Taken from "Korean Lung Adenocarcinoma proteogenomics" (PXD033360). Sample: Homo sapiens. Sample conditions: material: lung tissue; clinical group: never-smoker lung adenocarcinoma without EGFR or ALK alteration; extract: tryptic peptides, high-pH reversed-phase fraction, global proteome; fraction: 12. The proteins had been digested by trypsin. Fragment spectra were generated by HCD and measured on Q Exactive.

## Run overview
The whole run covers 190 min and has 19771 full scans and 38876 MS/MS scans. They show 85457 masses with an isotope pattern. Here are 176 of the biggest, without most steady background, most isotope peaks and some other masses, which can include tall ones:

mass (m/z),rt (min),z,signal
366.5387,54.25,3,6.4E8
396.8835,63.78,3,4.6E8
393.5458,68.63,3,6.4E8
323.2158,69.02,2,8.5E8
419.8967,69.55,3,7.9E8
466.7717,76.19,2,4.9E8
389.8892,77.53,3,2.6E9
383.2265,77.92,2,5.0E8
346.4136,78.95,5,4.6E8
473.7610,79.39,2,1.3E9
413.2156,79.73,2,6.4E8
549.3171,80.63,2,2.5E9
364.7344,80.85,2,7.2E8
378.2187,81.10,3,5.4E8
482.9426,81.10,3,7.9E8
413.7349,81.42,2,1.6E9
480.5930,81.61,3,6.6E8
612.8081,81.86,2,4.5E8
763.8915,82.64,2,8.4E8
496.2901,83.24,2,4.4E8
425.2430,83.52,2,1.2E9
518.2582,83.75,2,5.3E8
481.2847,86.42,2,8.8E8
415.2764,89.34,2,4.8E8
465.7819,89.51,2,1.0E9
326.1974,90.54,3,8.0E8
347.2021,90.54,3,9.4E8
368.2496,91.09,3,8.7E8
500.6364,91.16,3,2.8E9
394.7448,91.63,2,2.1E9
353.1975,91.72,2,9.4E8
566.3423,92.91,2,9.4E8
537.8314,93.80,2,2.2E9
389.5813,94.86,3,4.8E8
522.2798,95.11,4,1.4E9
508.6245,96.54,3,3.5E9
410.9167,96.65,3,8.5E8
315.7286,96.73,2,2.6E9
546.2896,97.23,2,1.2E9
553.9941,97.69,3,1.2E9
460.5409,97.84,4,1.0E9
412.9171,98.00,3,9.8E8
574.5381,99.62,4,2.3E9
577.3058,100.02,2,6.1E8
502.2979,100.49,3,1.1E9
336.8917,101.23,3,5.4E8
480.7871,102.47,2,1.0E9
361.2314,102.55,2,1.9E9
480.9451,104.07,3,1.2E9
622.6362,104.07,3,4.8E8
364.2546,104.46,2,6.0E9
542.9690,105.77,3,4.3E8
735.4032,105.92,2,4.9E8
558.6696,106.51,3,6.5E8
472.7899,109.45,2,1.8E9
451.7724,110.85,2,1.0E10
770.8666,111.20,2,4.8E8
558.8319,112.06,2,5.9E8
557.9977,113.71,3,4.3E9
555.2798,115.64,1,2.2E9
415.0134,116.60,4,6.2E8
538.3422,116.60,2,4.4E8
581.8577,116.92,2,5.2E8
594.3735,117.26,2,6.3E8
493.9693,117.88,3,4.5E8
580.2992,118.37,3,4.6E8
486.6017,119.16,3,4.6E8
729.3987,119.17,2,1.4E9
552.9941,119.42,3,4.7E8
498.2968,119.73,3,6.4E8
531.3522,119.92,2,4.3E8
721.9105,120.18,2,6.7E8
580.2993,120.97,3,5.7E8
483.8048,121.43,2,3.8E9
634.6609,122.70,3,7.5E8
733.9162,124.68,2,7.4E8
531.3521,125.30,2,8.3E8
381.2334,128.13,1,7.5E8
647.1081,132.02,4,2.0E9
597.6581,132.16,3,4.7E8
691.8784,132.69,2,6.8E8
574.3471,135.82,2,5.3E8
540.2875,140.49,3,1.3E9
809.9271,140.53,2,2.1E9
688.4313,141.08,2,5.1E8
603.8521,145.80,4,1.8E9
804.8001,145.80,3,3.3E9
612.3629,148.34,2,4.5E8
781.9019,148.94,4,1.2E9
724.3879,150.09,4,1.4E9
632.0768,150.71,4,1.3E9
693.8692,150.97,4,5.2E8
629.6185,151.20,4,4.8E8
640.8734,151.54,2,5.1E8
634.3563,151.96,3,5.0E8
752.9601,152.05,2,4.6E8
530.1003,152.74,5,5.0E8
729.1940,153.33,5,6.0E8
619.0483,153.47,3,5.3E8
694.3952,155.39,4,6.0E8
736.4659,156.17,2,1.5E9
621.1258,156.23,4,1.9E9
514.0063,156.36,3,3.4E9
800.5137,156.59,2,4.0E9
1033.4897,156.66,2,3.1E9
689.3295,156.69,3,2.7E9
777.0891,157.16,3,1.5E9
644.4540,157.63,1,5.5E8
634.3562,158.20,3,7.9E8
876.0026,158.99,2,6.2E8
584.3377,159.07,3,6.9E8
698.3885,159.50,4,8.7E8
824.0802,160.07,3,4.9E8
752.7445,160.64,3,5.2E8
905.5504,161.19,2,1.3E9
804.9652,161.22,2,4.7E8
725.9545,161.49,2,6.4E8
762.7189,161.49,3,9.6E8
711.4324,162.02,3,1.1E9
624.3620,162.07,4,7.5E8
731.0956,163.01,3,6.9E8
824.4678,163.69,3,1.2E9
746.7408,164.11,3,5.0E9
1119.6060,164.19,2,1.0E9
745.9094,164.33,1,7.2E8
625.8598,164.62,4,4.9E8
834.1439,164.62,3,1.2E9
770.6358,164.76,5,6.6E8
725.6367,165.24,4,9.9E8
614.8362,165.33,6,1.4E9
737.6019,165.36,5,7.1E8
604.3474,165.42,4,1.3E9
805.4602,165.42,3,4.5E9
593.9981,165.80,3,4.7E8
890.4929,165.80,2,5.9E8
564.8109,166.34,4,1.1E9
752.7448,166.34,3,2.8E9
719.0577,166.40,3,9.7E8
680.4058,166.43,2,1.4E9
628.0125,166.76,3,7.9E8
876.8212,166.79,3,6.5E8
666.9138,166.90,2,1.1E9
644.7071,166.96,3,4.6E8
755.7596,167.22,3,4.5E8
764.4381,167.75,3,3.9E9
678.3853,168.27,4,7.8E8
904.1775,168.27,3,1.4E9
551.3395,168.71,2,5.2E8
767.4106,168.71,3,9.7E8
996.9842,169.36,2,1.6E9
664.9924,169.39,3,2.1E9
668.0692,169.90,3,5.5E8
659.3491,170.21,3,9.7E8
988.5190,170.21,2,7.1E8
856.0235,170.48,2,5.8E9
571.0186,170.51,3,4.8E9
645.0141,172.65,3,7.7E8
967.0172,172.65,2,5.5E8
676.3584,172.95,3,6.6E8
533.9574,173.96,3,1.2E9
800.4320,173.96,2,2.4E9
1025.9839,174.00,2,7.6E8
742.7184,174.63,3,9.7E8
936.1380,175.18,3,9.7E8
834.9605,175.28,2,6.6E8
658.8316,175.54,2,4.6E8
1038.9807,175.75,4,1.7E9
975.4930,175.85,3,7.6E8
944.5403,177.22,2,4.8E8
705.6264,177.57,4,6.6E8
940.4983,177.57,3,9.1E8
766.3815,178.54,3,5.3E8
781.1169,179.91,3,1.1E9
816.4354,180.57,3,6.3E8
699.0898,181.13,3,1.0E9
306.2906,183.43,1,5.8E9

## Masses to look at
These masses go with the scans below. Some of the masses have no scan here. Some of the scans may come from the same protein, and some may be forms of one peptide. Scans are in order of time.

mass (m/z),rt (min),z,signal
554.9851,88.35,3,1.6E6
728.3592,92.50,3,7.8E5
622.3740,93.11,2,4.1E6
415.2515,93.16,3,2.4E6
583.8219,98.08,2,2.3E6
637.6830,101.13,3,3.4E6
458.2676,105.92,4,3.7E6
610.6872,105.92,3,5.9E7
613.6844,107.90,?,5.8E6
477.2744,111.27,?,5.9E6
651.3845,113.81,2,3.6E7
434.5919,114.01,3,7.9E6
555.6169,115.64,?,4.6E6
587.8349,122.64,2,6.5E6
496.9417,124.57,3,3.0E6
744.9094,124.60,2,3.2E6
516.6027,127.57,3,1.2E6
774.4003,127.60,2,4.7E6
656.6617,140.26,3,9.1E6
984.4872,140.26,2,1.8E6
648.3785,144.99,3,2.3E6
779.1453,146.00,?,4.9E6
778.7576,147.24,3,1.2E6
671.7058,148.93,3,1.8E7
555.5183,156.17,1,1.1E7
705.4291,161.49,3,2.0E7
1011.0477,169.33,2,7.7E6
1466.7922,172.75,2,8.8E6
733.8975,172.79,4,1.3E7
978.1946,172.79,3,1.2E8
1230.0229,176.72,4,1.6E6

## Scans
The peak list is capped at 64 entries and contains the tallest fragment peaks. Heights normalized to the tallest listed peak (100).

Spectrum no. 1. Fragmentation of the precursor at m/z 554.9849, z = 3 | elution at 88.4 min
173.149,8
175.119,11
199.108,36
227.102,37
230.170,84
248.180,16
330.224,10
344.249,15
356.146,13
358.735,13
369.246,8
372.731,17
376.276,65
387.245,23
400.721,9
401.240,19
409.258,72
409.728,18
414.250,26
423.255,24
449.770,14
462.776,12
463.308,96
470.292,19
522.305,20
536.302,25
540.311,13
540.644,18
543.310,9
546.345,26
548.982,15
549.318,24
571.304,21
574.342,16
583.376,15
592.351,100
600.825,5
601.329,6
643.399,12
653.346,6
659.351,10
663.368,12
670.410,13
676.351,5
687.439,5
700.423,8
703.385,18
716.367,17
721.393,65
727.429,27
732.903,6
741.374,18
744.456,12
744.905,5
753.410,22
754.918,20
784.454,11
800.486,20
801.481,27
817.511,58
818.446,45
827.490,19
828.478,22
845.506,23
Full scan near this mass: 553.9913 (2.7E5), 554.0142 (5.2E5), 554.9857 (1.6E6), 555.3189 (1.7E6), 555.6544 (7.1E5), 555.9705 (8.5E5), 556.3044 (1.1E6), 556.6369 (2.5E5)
Rank 1: (tmt)-RTLSGTPEESK(tmt)
Certainty: 0.99
Fragment ions: {"internal TP": 199.108, "internal PE": 227.102, "tag ion": 230.170, "internal PEE": 356.146, "b5++": 372.731, "y1": 376.276, "y5-H2O++": 400.721, "y5++": 409.728, "b6-H2O++": 414.250, "b6++": 423.255, "b7-H2O++": 462.776, "y2": 463.308, "b2-NH3": 470.292, "b8++": 536.302, "prec-H2O+++": 548.982, "prec-H2O+++ isotope": 549.318, "y3-H2O": 574.342, "b3-NH3": 583.376, "y3": 592.351, "b9++": 600.825, "b9++ isotope": 601.329, "b4-NH3": 670.410, "b4": 687.439, "y4-H2O": 703.385, "y4": 721.393, "b5-NH3": 727.429, "b5": 744.456, "a6": 817.511, "y5": 818.446, "b6-H2O": 827.490, "b6-NH3": 828.478, "b6": 845.506}

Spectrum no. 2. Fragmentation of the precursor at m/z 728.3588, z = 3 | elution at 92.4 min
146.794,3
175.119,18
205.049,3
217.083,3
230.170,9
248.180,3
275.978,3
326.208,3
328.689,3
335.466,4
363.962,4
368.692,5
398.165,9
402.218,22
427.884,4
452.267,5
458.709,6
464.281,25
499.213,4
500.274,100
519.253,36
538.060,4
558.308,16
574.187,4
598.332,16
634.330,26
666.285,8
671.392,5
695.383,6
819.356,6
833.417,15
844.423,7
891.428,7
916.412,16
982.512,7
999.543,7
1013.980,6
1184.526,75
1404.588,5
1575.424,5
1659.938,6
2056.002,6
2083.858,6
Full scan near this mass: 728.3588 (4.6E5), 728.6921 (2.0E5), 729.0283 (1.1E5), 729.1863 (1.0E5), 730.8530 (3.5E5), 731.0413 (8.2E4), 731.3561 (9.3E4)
Rank 1: (tmt)-GDVGIRGDPGNPGQDSQER
Certainty: 0.90
Fragment ions: {"y1": 175.119, "tag ion": 230.170, "internal PGQD": 398.165, "b2": 402.218, "y8++": 458.709, "b8++": 500.274, "y4": 519.253, "b4": 558.308, "b11++": 634.330, "b5": 671.392, "y7": 819.356, "y17++": 891.428, "y8": 916.412, "b8-NH3": 982.512, "b8": 999.543, "y11": 1184.526}

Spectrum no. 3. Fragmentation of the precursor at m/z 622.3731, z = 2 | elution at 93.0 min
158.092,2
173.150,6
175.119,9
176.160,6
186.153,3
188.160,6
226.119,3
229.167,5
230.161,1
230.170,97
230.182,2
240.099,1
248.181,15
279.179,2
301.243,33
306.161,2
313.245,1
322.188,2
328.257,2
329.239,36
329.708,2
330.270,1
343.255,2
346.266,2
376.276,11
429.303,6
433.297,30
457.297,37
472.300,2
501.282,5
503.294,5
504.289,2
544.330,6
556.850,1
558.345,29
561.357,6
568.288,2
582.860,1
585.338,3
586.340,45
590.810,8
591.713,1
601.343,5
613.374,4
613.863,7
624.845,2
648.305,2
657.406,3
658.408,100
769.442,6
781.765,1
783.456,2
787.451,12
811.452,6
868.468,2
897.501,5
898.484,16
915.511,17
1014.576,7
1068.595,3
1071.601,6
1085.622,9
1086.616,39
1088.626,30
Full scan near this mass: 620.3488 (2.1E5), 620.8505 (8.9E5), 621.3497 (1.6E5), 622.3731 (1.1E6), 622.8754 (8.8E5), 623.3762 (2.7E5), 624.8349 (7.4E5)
Rank 1: (tmt)-VQEPQGK(tmt)
Certainty: 0.99
Fragment ions: {"internal PQ": 226.119, "tag ion": 230.170, "a1": 301.243, "b1": 329.239, "y4++": 329.708, "y1": 376.276, "a2": 429.303, "y2": 433.297, "b2": 457.297, "y3-NH3": 544.330, "a3": 558.345, "y3": 561.357, "b3": 586.340, "prec-H2O++": 613.374, "prec-NH3++": 613.863, "y4": 658.408, "y5-H2O": 769.442, "a5": 783.456, "y5": 787.451, "b5": 811.452, "b6": 868.468, "y6-H2O": 897.501, "y6-NH3": 898.484, "y6": 915.511}

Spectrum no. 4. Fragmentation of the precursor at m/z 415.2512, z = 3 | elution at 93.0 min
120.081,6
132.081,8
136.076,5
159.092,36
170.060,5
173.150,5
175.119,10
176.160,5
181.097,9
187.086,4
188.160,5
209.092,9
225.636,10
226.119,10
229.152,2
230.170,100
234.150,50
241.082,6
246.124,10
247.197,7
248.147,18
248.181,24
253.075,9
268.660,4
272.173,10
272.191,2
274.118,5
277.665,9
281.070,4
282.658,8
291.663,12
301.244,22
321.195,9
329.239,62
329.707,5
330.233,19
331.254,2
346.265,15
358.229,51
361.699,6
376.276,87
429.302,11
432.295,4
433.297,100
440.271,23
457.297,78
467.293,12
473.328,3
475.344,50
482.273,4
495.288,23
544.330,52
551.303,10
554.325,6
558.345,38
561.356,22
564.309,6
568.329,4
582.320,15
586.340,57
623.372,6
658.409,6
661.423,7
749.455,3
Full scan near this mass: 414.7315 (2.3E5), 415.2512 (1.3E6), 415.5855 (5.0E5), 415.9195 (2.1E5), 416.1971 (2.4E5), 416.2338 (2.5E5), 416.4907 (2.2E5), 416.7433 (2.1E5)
Same neutral mass as scan 3, at another charge and at about the same time. Shared peaks include scan 3's b1, b2, b3, y1, y2, y3, y4 and y4++.
Rank 1: (tmt)-VQEPQGK(tmt)
Certainty: 0.99
Fragment ions: {"internal PQ": 226.119, "tag ion": 230.170, "a1": 301.244, "y4-NH3++": 321.195, "b1": 329.239, "y4++": 329.707, "y1": 376.276, "a2": 429.302, "y2": 433.297, "b2-NH3": 440.271, "b2": 457.297, "y3-NH3": 544.330, "a3": 558.345, "y3": 561.356, "b3-H2O": 568.329, "b3": 586.340, "y4": 658.409}

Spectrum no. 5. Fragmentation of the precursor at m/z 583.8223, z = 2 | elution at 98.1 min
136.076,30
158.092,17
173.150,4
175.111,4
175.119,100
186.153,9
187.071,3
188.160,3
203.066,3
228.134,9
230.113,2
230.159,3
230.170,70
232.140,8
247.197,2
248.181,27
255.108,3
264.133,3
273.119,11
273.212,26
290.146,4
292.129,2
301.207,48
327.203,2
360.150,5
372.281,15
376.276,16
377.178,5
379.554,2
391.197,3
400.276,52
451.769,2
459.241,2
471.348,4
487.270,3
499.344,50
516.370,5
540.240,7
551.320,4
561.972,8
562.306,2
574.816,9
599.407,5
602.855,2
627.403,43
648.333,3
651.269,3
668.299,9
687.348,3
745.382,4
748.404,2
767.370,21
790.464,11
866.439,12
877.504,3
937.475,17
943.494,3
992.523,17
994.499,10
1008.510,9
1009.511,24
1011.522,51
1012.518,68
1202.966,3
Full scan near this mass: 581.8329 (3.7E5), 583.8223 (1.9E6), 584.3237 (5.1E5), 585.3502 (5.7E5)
Rank 1: (tmt)-AVVQYSDR
Certainty: 0.99
Fragment ions: {"Imm-Y": 136.076, "y1-NH3": 158.092, "y1": 175.119, "internal SD": 203.066, "internal VQ": 228.134, "tag ion": 230.170, "internal QY-CO": 264.133, "y2-NH3": 273.119, "a1": 273.212, "y2": 290.146, "internal QY": 292.129, "b1": 301.207, "internal VVQ": 327.203, "y3-NH3": 360.150, "a2": 372.281, "y3": 377.178, "internal VQY": 391.197, "b2": 400.276, "a3": 471.348, "b3": 499.344, "y4": 540.240, "prec-H2O++": 574.816, "a4": 599.407, "b4": 627.403, "y5-NH3": 651.269, "y5": 668.299, "y6": 767.370, "b5": 790.464, "y7": 866.439, "b6": 877.504, "b7": 992.523}

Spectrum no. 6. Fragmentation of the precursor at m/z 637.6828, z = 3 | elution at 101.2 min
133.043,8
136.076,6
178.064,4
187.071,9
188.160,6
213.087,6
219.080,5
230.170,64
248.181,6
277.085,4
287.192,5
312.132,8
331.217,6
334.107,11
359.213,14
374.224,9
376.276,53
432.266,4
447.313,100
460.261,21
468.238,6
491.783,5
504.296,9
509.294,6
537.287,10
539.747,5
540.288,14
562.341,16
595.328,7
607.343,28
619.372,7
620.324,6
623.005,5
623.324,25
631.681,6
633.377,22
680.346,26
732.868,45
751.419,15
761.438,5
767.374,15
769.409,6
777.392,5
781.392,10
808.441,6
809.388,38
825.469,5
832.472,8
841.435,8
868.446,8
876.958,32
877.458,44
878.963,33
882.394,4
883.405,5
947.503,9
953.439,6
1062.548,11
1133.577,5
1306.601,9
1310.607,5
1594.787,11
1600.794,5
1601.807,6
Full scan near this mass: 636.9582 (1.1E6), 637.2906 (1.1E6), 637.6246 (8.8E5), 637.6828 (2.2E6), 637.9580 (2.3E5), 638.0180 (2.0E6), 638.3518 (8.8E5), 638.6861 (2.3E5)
Rank 1: (tmt)-GSYTIGRDAQADAK(tmt)
Certainty: 0.99
Fragment ions: {"Imm-Y": 136.076, "tag ion": 230.170, "b1": 287.192, "b2": 374.224, "y1": 376.276, "y2": 447.313, "a3": 509.294, "b3": 537.287, "b8++": 540.288, "y3": 562.341, "b4-H2O": 620.324, "prec-H2O+++": 631.681, "y4": 633.377, "b12++": 732.868, "b5": 751.419, "y5": 761.438, "y12++": 769.409, "b6": 808.441, "y6": 832.472, "y7": 947.503, "b8-NH3": 1062.548, "b9-NH3": 1133.577}
Probably co-isolated: (tmt)-ETYGEM(ox)ADC(cam)C(cam)AK(tmt), charge 3, m/z 636.96; its peaks: b2 460.261, y3 607.343, b3 623.324, b4 680.346, y4 767.374, b5 809.388, y6 953.439

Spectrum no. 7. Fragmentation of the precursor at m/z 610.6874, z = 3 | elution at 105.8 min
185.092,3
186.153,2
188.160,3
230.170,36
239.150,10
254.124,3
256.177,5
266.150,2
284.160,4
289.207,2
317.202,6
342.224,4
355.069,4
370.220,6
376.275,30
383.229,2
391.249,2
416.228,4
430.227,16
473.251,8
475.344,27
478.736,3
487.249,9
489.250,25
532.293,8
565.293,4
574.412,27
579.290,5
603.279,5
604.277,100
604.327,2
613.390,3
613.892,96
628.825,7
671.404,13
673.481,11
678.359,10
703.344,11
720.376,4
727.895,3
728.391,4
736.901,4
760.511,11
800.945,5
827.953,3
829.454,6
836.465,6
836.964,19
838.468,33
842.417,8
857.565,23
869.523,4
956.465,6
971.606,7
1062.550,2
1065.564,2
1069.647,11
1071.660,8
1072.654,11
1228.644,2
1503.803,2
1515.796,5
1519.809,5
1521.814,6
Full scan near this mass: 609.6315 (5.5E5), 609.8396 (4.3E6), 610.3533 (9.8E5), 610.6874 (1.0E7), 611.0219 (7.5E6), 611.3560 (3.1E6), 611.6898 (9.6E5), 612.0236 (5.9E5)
Rank 1: (tmt)-SGDDVRNPSVVVK(tmt)
Certainty: 0.99
Fragment ions: {"internal PS": 185.092, "tag ion": 230.170, "internal VR": 256.177, "internal PSV-H2O": 266.150, "internal PSV": 284.160, "a1": 289.207, "b1": 317.202, "internal VRN": 370.220, "y1": 376.275, "internal PSVV": 383.229, "b6++": 430.227, "y2": 475.344, "b7-NH3++": 478.736, "b7++": 487.249, "b3": 489.250, "y3": 574.412, "b9++": 579.290, "b4": 604.277, "y9++": 613.892, "b10++": 628.825, "y10++": 671.404, "y4": 673.481, "b11++": 678.359, "b5": 703.344, "b12++": 727.895, "b12++ isotope": 728.391, "y5": 760.511, "b6-NH3": 842.417, "y6": 857.565, "b7-NH3": 956.465, "y7": 971.606}

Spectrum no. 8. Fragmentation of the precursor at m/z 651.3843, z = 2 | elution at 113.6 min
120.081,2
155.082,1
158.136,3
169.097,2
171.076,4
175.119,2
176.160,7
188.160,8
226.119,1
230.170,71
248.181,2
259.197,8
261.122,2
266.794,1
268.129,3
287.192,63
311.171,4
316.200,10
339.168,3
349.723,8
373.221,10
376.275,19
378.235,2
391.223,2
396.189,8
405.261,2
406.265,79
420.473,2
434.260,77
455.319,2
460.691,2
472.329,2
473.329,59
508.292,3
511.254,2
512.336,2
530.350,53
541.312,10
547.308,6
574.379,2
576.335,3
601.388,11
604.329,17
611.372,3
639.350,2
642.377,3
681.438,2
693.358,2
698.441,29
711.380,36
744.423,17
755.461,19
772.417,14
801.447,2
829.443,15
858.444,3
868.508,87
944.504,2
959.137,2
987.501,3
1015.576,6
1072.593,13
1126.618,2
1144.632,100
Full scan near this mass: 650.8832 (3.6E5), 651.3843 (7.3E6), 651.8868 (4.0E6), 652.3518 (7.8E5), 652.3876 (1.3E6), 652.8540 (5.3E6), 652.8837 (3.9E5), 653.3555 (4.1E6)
Rank 1: (tmt)-GYPGPAGPK(tmt)
Certainty: 0.99
Fragment ions: {"internal GPA": 226.119, "tag ion": 230.170, "a1": 259.197, "b1": 287.192, "y5++": 349.723, "y1": 376.275, "y6++": 378.235, "y2-H2O": 455.319, "y2": 473.329, "y8++": 508.292, "y3-H2O": 512.336, "y3": 530.350, "b3": 547.308, "a4": 576.335, "y4": 601.388, "b4": 604.329, "prec-H2O++": 642.377, "y5": 698.441, "a6": 744.423, "y6": 755.461, "b6": 772.417, "a7": 801.447, "b7": 829.443, "y8": 1015.576}

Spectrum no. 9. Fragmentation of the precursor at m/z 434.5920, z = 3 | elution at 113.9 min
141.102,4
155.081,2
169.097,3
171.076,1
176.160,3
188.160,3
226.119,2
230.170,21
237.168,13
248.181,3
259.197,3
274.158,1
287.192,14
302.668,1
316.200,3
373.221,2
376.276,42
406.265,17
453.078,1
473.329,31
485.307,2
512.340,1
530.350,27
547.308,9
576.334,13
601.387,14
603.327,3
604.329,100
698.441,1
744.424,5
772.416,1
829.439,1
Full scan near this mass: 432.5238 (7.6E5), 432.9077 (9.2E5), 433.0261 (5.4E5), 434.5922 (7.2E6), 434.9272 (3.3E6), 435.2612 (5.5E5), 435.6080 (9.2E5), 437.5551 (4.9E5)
The same neutral mass as scan 8, at another charge and at about the same time. Shared peaks include that scan's b4, b6, b7, y1, y2, y3, y4 and y5.
Rank 1: (tmt)-GYPGPAGPK(tmt)
Certainty: 0.99
Fragment ions: {"internal PA-CO": 141.102, "internal PG": 155.081, "internal PA": 169.097, "internal GPA": 226.119, "tag ion": 230.170, "y2++": 237.168, "a1": 259.197, "b1": 287.192, "y1": 376.276, "y2": 473.329, "y3-H2O": 512.340, "y3": 530.350, "b3": 547.308, "a4": 576.334, "y4": 601.387, "b4": 604.329, "y5": 698.441, "a6": 744.424, "b6": 772.416, "b7": 829.439}

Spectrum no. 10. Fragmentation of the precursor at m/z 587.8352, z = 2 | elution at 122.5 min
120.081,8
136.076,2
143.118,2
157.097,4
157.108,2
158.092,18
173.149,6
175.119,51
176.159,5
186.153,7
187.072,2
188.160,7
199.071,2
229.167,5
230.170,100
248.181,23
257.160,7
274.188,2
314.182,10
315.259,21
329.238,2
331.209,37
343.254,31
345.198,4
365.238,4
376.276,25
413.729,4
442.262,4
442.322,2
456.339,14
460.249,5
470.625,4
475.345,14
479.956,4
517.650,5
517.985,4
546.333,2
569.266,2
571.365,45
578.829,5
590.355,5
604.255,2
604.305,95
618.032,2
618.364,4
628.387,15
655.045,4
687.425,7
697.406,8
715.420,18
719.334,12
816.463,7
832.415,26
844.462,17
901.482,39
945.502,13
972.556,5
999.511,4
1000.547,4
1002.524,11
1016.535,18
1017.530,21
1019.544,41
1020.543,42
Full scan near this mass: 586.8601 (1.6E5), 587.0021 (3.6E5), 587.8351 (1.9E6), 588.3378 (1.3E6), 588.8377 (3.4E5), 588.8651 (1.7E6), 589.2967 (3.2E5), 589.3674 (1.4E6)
Rank 1: (tmt)-LLDGSEGVR
Certainty: 0.99
Fragment ions: {"internal GV": 157.097, "y1-H2O": 157.108, "y1-NH3": 158.092, "y1": 175.119, "internal EG": 187.072, "tag ion": 230.170, "y2-NH3": 257.160, "y2": 274.188, "y3-NH3": 314.182, "a1": 315.259, "y3": 331.209, "b1": 343.254, "b2": 456.339, "y4": 460.249, "b3": 571.365, "prec-H2O++": 578.829, "y6": 604.305, "b4": 628.387, "a5": 687.425, "b5-H2O": 697.406, "b5": 715.420, "y7": 719.334, "a6": 816.463, "y8": 832.415, "b6": 844.462, "b7": 901.482, "a8": 972.556, "b8": 1000.547}

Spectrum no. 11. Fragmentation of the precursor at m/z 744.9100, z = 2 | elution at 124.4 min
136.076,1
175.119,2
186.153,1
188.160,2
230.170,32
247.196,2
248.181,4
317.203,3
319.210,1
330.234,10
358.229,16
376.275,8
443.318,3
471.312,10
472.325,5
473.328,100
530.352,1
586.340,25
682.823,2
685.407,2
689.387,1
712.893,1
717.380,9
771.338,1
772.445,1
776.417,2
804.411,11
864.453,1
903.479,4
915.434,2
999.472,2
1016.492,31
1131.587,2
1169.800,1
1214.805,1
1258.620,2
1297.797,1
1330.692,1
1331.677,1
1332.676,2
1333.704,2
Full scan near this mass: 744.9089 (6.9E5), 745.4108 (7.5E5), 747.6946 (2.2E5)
Rank 1: (tmt)-QLDMSPDPK(tmt)
Certainty: 0.99
Fragment ions: {"tag ion": 230.170, "a1": 330.234, "b1": 358.229, "y1": 376.275, "a2": 443.318, "b2": 471.312, "y2": 473.328, "b3": 586.340, "y4": 685.407, "a4": 689.387, "b4": 717.380, "y5": 772.445, "a5": 776.417, "b5": 804.411, "y6": 903.479, "b7-NH3": 999.472, "b7": 1016.492, "y8": 1131.587}

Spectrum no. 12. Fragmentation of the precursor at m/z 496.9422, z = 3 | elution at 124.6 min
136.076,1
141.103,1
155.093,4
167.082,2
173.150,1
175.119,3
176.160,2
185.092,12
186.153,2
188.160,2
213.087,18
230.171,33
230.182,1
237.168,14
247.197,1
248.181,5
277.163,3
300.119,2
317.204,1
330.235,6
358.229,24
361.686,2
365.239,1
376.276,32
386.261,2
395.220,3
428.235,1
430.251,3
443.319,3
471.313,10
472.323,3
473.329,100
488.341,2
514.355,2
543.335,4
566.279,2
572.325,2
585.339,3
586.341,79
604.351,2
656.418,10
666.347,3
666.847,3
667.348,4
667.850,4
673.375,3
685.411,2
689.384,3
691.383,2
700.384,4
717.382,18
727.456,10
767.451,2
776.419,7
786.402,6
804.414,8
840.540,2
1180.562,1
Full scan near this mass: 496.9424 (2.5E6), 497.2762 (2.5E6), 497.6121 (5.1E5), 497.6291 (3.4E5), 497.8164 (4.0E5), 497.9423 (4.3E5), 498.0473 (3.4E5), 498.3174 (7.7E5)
The same neutral mass as scan 11, in a different charge state and at about the same time. The peaks in common include scan 11's b1, b2, b3, b4, b5, y1, y2 and y4.
Rank 1: (tmt)-QLDMSPDPK(tmt)
Certainty: 0.99
Fragment ions: {"internal SP-H2O": 167.082, "internal SP": 185.092, "internal PD": 213.087, "tag ion": 230.171, "y2++": 237.168, "internal SPD": 300.119, "a1": 330.235, "b1": 358.229, "y1": 376.276, "a2": 443.319, "b2": 471.313, "y2": 473.329, "b3": 586.341, "y4": 685.411, "a4": 689.384, "b4": 717.382, "a5": 776.419, "b5-H2O": 786.402, "b5": 804.414}

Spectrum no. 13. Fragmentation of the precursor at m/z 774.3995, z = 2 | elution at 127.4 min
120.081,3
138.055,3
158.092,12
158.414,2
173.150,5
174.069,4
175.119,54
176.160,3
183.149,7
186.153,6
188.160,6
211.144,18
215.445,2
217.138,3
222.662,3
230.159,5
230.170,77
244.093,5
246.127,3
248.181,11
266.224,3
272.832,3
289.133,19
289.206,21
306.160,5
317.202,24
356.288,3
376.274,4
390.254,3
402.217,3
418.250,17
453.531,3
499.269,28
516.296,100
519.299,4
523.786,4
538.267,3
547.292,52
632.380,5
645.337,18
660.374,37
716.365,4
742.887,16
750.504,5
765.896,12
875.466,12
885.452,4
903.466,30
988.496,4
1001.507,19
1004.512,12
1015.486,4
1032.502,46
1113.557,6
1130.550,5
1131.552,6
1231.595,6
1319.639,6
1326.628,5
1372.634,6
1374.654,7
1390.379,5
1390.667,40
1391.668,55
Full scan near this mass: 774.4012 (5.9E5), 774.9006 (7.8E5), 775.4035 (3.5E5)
Rank 1: (tmt)-STELNEEPLMR
Certainty: 0.99
Fragment ions: {"y1-NH3": 158.092, "y1": 175.119, "internal PL-CO": 183.149, "internal PL": 211.144, "tag ion": 230.170, "internal NE": 244.093, "y2-NH3": 289.133, "a1": 289.206, "y2": 306.160, "b1": 317.202, "a2": 390.254, "y3-NH3": 402.217, "b2": 418.250, "y4-NH3": 499.269, "y4": 516.296, "a3": 519.299, "b3": 547.292, "a4": 632.380, "y5": 645.337, "b4": 660.374, "a6": 875.466, "b6-H2O": 885.452, "b6": 903.466, "y8": 1001.507, "a7": 1004.512, "b7-NH3": 1015.486, "b7": 1032.502, "y9": 1130.550, "y9 isotope": 1131.552, "y10": 1231.595}

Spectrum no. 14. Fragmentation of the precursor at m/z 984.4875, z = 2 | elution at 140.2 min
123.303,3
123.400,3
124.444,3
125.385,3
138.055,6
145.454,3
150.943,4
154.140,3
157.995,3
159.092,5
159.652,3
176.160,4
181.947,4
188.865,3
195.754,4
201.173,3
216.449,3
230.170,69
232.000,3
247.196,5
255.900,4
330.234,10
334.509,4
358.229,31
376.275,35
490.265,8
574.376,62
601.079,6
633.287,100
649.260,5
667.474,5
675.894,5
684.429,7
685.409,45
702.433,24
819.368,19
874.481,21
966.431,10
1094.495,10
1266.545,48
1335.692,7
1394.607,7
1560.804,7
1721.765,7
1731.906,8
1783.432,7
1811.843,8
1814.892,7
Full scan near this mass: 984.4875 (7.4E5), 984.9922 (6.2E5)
Rank 1: (tmt)-QC(cam)DWFQGDQPTK(tmt)
Certainty: 0.99
Fragment ions: {"Imm-W": 159.092, "tag ion": 230.170, "a1": 330.234, "b1": 358.229, "y1": 376.275, "a2": 490.265, "y3": 574.376, "b3": 633.287, "y4-H2O": 684.429, "y4-NH3": 685.409, "y4": 702.433, "b4": 819.368, "y6": 874.481, "b5": 966.431, "b6": 1094.495, "b8": 1266.545, "y9": 1335.692, "b9": 1394.607}

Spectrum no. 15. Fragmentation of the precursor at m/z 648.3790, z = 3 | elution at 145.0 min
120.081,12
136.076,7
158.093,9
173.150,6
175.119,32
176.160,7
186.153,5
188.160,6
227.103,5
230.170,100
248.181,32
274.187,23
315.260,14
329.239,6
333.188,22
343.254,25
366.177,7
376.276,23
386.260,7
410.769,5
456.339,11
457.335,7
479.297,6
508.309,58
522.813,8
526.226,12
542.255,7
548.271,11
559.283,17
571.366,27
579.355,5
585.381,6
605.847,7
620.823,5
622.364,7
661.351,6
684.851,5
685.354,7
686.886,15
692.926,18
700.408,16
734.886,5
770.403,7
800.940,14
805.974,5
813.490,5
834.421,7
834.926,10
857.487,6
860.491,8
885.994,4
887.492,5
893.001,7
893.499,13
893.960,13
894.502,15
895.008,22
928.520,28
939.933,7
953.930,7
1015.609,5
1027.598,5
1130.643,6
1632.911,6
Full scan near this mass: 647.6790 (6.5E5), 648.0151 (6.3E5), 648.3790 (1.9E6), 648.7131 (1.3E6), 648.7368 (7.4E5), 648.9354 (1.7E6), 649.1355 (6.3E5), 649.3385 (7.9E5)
Rank 1: (tmt)-IIDELN(deam)VK(tmt)PEGTR
Certainty: 0.99
Fragment ions: {"y1-NH3": 158.093, "y1": 175.119, "internal PE": 227.103, "tag ion": 230.170, "a1": 315.260, "y3": 333.188, "b1": 343.254, "b2": 456.339, "internal VK(tmt)": 457.335, "y7++": 508.309, "y5-NH3": 542.255, "y5": 559.283, "b3": 571.366, "y9++": 622.364, "y10++": 686.886, "b8++": 692.926, "b4": 700.408, "y12++": 800.940, "b10++": 805.974, "b5": 813.490, "b6": 928.520, "y7": 1015.609, "y8": 1130.643}

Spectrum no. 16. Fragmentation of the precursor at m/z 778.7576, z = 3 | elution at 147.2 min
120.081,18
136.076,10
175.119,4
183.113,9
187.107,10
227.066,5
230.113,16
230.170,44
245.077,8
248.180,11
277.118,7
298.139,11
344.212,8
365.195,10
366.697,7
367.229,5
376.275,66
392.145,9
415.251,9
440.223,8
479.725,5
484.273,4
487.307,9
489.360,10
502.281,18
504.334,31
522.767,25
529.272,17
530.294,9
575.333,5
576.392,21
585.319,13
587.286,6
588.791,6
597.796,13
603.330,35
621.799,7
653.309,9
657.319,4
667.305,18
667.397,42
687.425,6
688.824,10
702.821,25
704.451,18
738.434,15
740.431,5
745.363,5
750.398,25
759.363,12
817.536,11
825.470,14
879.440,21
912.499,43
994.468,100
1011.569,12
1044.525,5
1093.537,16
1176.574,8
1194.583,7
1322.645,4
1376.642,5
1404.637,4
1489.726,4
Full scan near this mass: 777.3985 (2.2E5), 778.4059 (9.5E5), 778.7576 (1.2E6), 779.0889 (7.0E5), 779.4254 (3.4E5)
Rank 1: (tmt)-GNRGDSIDQ(deam)C(cam)ALIQSIK(tmt)
Certainty: 0.99
Fragment ions: {"tag ion": 230.170, "y4-NH3++": 344.212, "b5++": 365.195, "y1": 376.275, "y2": 489.360, "b8++": 522.767, "y3": 576.392, "b9++": 587.286, "b10++": 667.305, "y4-NH3": 687.425, "b11++": 702.821, "y4": 704.451, "b12++": 759.363, "y5": 817.536, "b8": 1044.525, "a11": 1376.642, "b11": 1404.637}

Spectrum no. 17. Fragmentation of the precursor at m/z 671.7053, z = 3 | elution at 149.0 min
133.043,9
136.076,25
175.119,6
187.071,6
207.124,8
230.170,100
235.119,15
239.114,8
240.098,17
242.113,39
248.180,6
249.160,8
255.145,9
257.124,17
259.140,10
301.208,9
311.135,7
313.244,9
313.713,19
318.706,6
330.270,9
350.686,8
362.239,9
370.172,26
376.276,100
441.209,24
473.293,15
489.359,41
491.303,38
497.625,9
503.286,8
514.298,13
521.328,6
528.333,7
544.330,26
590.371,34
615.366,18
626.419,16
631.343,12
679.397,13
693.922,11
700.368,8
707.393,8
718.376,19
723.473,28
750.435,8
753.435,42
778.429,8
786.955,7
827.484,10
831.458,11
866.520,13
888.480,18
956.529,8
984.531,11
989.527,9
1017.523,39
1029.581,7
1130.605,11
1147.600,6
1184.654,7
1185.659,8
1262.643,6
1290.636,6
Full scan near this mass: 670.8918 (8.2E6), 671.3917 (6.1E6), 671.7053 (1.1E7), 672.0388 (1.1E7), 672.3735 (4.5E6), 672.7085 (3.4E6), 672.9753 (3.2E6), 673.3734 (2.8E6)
Rank 1: (tmt)-LC(cam)QSLGELC(cam)PHLK(tmt)
Certainty: 0.99
Fragment ions: {"Imm-C(cam)": 133.043, "tag ion": 230.170, "y3++": 313.713, "y4++": 362.239, "y1": 376.276, "y2": 489.359, "b2": 503.286, "y3": 626.419, "b3": 631.343, "b4-H2O": 700.368, "b4": 718.376, "y4": 723.473, "b5": 831.458, "b6": 888.480, "a7": 989.527, "b7": 1017.523, "b8": 1130.605, "a9": 1262.643, "b9": 1290.636}
Probably co-isolated: (tmt)-AINIADELPR, charge 2, m/z 670.89; its peaks: y1 175.119, y4 514.298, b3 528.333, b6 827.484, b7 956.529

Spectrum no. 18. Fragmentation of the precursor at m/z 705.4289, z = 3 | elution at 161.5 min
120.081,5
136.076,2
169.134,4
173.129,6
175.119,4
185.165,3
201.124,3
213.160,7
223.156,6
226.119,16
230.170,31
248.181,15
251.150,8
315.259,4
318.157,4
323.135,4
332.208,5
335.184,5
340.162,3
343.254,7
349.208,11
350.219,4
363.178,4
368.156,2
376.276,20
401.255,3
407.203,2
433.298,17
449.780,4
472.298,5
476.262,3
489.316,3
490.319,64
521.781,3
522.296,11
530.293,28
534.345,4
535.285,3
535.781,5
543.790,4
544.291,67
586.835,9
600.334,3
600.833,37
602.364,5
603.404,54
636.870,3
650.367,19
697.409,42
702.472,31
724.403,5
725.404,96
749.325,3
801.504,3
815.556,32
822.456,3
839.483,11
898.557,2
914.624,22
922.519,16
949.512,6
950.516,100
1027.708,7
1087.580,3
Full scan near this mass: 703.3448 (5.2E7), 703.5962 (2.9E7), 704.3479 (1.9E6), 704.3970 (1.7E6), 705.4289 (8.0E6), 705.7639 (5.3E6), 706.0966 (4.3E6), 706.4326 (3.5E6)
Rank 1: (tmt)-IED(-h2o)GVPQHLVLVLGGK(tmt)
Certainty: 0.85
Fragment ions: {"internal LV-CO": 185.165, "internal LV": 213.160, "internal HL-CO": 223.156, "internal PQ": 226.119, "tag ion": 230.170, "internal HL": 251.150, "a1": 315.259, "b1": 343.254, "internal HLV": 350.219, "internal PQH": 363.178, "y1": 376.276, "y2": 433.298, "b2": 472.298, "internal PQHL": 476.262, "y3": 490.319, "b8-H2O++": 535.285, "b8-NH3++": 535.781, "b8++": 544.291, "b9++": 600.833, "y4": 603.404, "b10++": 650.367, "a5": 697.409, "y5": 702.472, "b5": 725.404, "y6": 815.556, "b6": 822.456, "y7": 914.624, "a7": 922.519, "b7": 950.516, "y8": 1027.708, "b8": 1087.580}

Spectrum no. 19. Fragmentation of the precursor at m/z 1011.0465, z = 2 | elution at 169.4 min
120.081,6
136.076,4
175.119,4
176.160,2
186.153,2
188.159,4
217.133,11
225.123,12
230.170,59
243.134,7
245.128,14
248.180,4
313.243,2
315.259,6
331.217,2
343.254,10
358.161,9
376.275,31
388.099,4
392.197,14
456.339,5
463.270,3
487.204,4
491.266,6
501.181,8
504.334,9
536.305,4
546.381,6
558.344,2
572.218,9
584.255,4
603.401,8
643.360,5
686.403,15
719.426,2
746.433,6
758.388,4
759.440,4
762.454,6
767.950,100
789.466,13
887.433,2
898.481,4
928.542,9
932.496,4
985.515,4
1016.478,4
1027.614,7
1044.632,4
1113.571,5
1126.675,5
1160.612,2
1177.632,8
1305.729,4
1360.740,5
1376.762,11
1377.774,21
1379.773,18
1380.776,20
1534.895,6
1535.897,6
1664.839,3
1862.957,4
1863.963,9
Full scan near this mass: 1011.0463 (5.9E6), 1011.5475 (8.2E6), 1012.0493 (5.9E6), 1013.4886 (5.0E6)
Rank 1: (ac)-SLEDPFFVVRGEVQK(tmt)
Certainty: 0.99
Fragment ions: {"Imm-F": 120.081, "b2-H2O": 225.123, "tag ion": 230.170, "b2": 243.134, "internal LED": 358.161, "y1": 376.275, "internal PFF": 392.197, "b4": 487.204, "internal PFFV": 491.266, "y2": 504.334, "b5": 584.255, "y3": 603.401, "y10++": 719.426, "internal PFFVVR": 746.433, "y11-NH3++": 759.440, "y11++": 767.950, "y5": 789.466, "y6-NH3": 928.542, "y7-NH3": 1027.614, "y7": 1044.632, "y8-NH3": 1126.675, "y11": 1534.895, "y11 isotope": 1535.897}

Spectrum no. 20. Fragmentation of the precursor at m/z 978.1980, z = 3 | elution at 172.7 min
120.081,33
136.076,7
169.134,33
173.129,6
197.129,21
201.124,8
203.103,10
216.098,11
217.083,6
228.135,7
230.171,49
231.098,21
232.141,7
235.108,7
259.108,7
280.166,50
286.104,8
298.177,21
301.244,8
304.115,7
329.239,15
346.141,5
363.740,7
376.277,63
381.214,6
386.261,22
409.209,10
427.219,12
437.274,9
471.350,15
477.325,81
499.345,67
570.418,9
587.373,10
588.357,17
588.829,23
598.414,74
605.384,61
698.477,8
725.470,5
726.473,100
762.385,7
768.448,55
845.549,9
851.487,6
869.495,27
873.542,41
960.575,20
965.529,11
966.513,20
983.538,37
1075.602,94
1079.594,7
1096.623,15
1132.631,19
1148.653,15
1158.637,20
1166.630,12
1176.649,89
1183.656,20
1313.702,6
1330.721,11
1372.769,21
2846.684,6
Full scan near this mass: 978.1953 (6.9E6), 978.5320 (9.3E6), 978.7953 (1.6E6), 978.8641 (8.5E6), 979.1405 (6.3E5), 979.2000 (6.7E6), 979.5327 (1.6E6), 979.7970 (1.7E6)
Rank 1: (tmt)-VGLVQFSDTPVTEFSLNTYQTK(tmt)
Certainty: 0.99
Fragment ions: {"Imm-F": 120.081, "Imm-Y": 136.076, "internal PV-CO": 169.134, "internal VT-CO": 173.129, "internal PV": 197.129, "internal VT": 201.124, "internal TE-CO": 203.103, "internal NT": 216.098, "internal DT": 217.083, "internal VQ": 228.135, "tag ion": 230.171, "internal TE": 231.098, "internal FS": 235.108, "internal TPV-H2O": 280.166, "internal SDT-H2O": 286.104, "internal TPV": 298.177, "a1": 301.244, "internal SDT": 304.115, "b1": 329.239, "y1": 376.277, "b2": 386.261, "internal PVTE": 427.219, "a3": 471.350, "y2": 477.325, "b3": 499.345, "a4": 570.418, "y3-H2O": 587.373, "y3-NH3": 588.357, "b4": 598.414, "y3": 605.384, "a5": 698.477, "b5": 726.473, "y4": 768.448, "a6": 845.549, "y5-H2O": 851.487, "y5": 869.495, "b6": 873.542, "b7": 960.575, "y6-H2O": 965.529, "y6-NH3": 966.513, "y6": 983.538, "b8": 1075.602, "y7-NH3": 1079.594, "y7": 1096.623, "a9": 1148.653, "b9-H2O": 1158.637, "y8-NH3": 1166.630, "b9": 1176.649, "y8": 1183.656, "y9-NH3": 1313.702, "y9": 1330.721, "b11": 1372.769}

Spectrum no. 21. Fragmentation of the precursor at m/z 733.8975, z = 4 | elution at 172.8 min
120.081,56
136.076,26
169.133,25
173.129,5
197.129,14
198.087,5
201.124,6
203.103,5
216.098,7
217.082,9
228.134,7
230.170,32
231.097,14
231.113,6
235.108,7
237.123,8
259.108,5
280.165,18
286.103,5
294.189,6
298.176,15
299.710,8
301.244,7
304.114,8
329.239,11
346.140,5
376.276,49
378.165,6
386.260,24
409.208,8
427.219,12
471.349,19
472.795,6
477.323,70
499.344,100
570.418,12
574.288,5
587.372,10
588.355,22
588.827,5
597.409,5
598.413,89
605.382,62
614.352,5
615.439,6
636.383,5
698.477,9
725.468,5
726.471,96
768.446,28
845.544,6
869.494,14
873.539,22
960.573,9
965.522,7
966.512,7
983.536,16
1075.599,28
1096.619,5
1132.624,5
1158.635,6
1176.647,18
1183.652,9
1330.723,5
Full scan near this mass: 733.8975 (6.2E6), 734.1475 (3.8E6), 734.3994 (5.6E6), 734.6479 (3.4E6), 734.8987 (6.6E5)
The same neutral mass as scan 20, at another charge and at about the same time. Shared peaks include that scan's y2, y3, y4, y5, y6, y7, y8 and y9.
Rank 1: (tmt)-VGLVQFSDTPVTEFSLNTYQTK(tmt)
Certainty: 0.99
Fragment ions: {"Imm-F": 120.081, "Imm-Y": 136.076, "internal PV-CO": 169.133, "internal VT-CO": 173.129, "internal PV": 197.129, "internal NT-H2O": 198.087, "internal VT": 201.124, "internal TE-CO": 203.103, "internal NT": 216.098, "internal DT": 217.082, "internal VQ": 228.134, "tag ion": 230.170, "internal TE": 231.097, "internal FS": 235.108, "internal TPV-H2O": 280.165, "internal SDT-H2O": 286.103, "y3-H2O++": 294.189, "internal TPV": 298.176, "a1": 301.244, "internal SDT": 304.114, "b1": 329.239, "y1": 376.276, "internal TEF": 378.165, "b2": 386.260, "internal PVTE": 427.219, "a3": 471.349, "y2": 477.323, "b3": 499.344, "a4": 570.418, "internal PVTEF": 574.288, "y3-H2O": 587.372, "y3-NH3": 588.355, "b4": 598.413, "y3": 605.382, "a5": 698.477, "b5": 726.471, "y4": 768.446, "a6": 845.544, "y5": 869.494, "b6": 873.539, "b7": 960.573, "y6-H2O": 965.522, "y6-NH3": 966.512, "y6": 983.536, "b8": 1075.599, "y7": 1096.619, "b9-H2O": 1158.635, "b9": 1176.647, "y8": 1183.652, "y9": 1330.723}

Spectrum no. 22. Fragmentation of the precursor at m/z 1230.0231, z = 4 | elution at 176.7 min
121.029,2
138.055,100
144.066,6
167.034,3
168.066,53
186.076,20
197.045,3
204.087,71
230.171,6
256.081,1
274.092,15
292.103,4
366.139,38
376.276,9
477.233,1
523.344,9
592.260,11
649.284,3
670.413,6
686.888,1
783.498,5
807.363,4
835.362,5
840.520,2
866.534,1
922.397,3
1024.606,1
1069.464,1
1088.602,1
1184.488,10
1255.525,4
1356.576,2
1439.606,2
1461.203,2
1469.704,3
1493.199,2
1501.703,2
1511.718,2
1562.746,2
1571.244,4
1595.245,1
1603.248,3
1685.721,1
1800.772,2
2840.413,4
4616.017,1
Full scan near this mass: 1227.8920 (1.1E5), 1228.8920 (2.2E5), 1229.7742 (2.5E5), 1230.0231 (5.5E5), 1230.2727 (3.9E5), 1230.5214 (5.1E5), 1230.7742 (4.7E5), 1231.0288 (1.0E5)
Rank 1: (tmt)-C(cam)SDGWSFDATTLDDN(HexNAc4Hex5NeuAc1)GTM(ox)LFFK(tmt) at M+1
Certainty: 0.90
Fragment ions: {"ox HexNAc fragment": 138.055, "ox HexNAc fragment": 144.066, "ox HexNAc-2H2O": 168.066, "ox HexNAc-H2O": 186.076, "ox HexNAc": 204.087, "tag ion": 230.171, "ox NeuAc-H2O": 274.092, "ox NeuAc": 292.103, "ox HexHexNAc": 366.139, "y1": 376.276, "b2": 477.233, "y2": 523.344, "b3": 592.260, "b4": 649.284, "y3": 670.413, "y4": 783.498, "a5": 807.363, "b5": 835.362, "y5-CH4SO": 866.534, "b6": 922.397, "y7-CH4SO": 1024.606, "b7": 1069.464, "y7": 1088.602, "b8": 1184.488, "b9": 1255.525, "b10": 1356.576, "b11-H2O": 1439.606, "Y0++": 1501.703, "Y1++": 1603.248, "b13": 1685.721, "b14": 1800.772}

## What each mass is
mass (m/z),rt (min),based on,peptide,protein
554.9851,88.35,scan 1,(tmt)-RTLSGTPEESK(tmt),a variant or close relative of COL6A3
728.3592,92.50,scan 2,(tmt)-GDVGIRGDPGNPGQDSQER,COL6A3
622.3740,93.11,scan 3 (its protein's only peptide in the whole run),(tmt)-VQEPQGK(tmt),VKORC1 (rests on one peptide)
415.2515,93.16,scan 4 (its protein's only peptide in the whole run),(tmt)-VQEPQGK(tmt),VKORC1 (rests on one peptide)
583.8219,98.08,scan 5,(tmt)-AVVQYSDR,COL6A3
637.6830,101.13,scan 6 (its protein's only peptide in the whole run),(tmt)-GSYTIGRDAQADAK(tmt),KCTD12 (rests on one peptide)
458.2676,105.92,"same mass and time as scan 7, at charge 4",(tmt)-SGDDVRNPSVVVK(tmt),COL6A3
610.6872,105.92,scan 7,(tmt)-SGDDVRNPSVVVK(tmt),COL6A3
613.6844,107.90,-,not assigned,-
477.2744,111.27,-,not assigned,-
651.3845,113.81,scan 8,(tmt)-GYPGPAGPK(tmt),COL6A3
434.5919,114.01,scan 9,(tmt)-GYPGPAGPK(tmt),COL6A3
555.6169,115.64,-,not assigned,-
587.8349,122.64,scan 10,(tmt)-LLDGSEGVR,COL6A3
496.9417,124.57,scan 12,(tmt)-QLDMSPDPK(tmt),COL6A3
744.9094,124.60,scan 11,(tmt)-QLDMSPDPK(tmt),COL6A3
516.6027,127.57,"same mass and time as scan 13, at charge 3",(tmt)-STELNEEPLMR,COL6A3
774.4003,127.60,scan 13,(tmt)-STELNEEPLMR,COL6A3
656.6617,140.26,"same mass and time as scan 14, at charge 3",(tmt)-QC(cam)DWFQGDQPTK(tmt),COL6A3
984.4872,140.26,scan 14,(tmt)-QC(cam)DWFQGDQPTK(tmt),COL6A3
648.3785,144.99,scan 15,(tmt)-IIDELN(deam)VK(tmt)PEGTR,COL6A3
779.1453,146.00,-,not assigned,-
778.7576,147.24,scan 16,(tmt)-GNRGDSIDQ(deam)C(cam)ALIQSIK(tmt),COL6A3
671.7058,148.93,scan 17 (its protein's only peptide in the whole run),(tmt)-LC(cam)QSLGELC(cam)PHLK(tmt),COG1 (rests on one peptide)
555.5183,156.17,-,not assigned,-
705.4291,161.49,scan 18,(tmt)-IED(-h2o)GVPQHLVLVLGGK(tmt),COL6A3
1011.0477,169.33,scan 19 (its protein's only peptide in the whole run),(ac)-SLEDPFFVVRGEVQK(tmt),STX10 (rests on one peptide)
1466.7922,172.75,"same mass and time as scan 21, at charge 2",(tmt)-VGLVQFSDTPVTEFSLNTYQTK(tmt),COL6A3
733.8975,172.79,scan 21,(tmt)-VGLVQFSDTPVTEFSLNTYQTK(tmt),COL6A3
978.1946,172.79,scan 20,(tmt)-VGLVQFSDTPVTEFSLNTYQTK(tmt),COL6A3
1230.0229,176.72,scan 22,(tmt)-C(cam)SDGWSFDATTLDDN(HexNAc4Hex5NeuAc1)GTM(ox)LFFK(tmt) at M+1,HPX

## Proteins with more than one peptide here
- Scans 1, 2, 5, 7, 8, 9, 10, 11, 12, 13, 14, 15, 16, 18, 20 and 21: 13 peptides of Collagen alpha-3(VI) chain (COL6A3, P12111) or of its close relatives.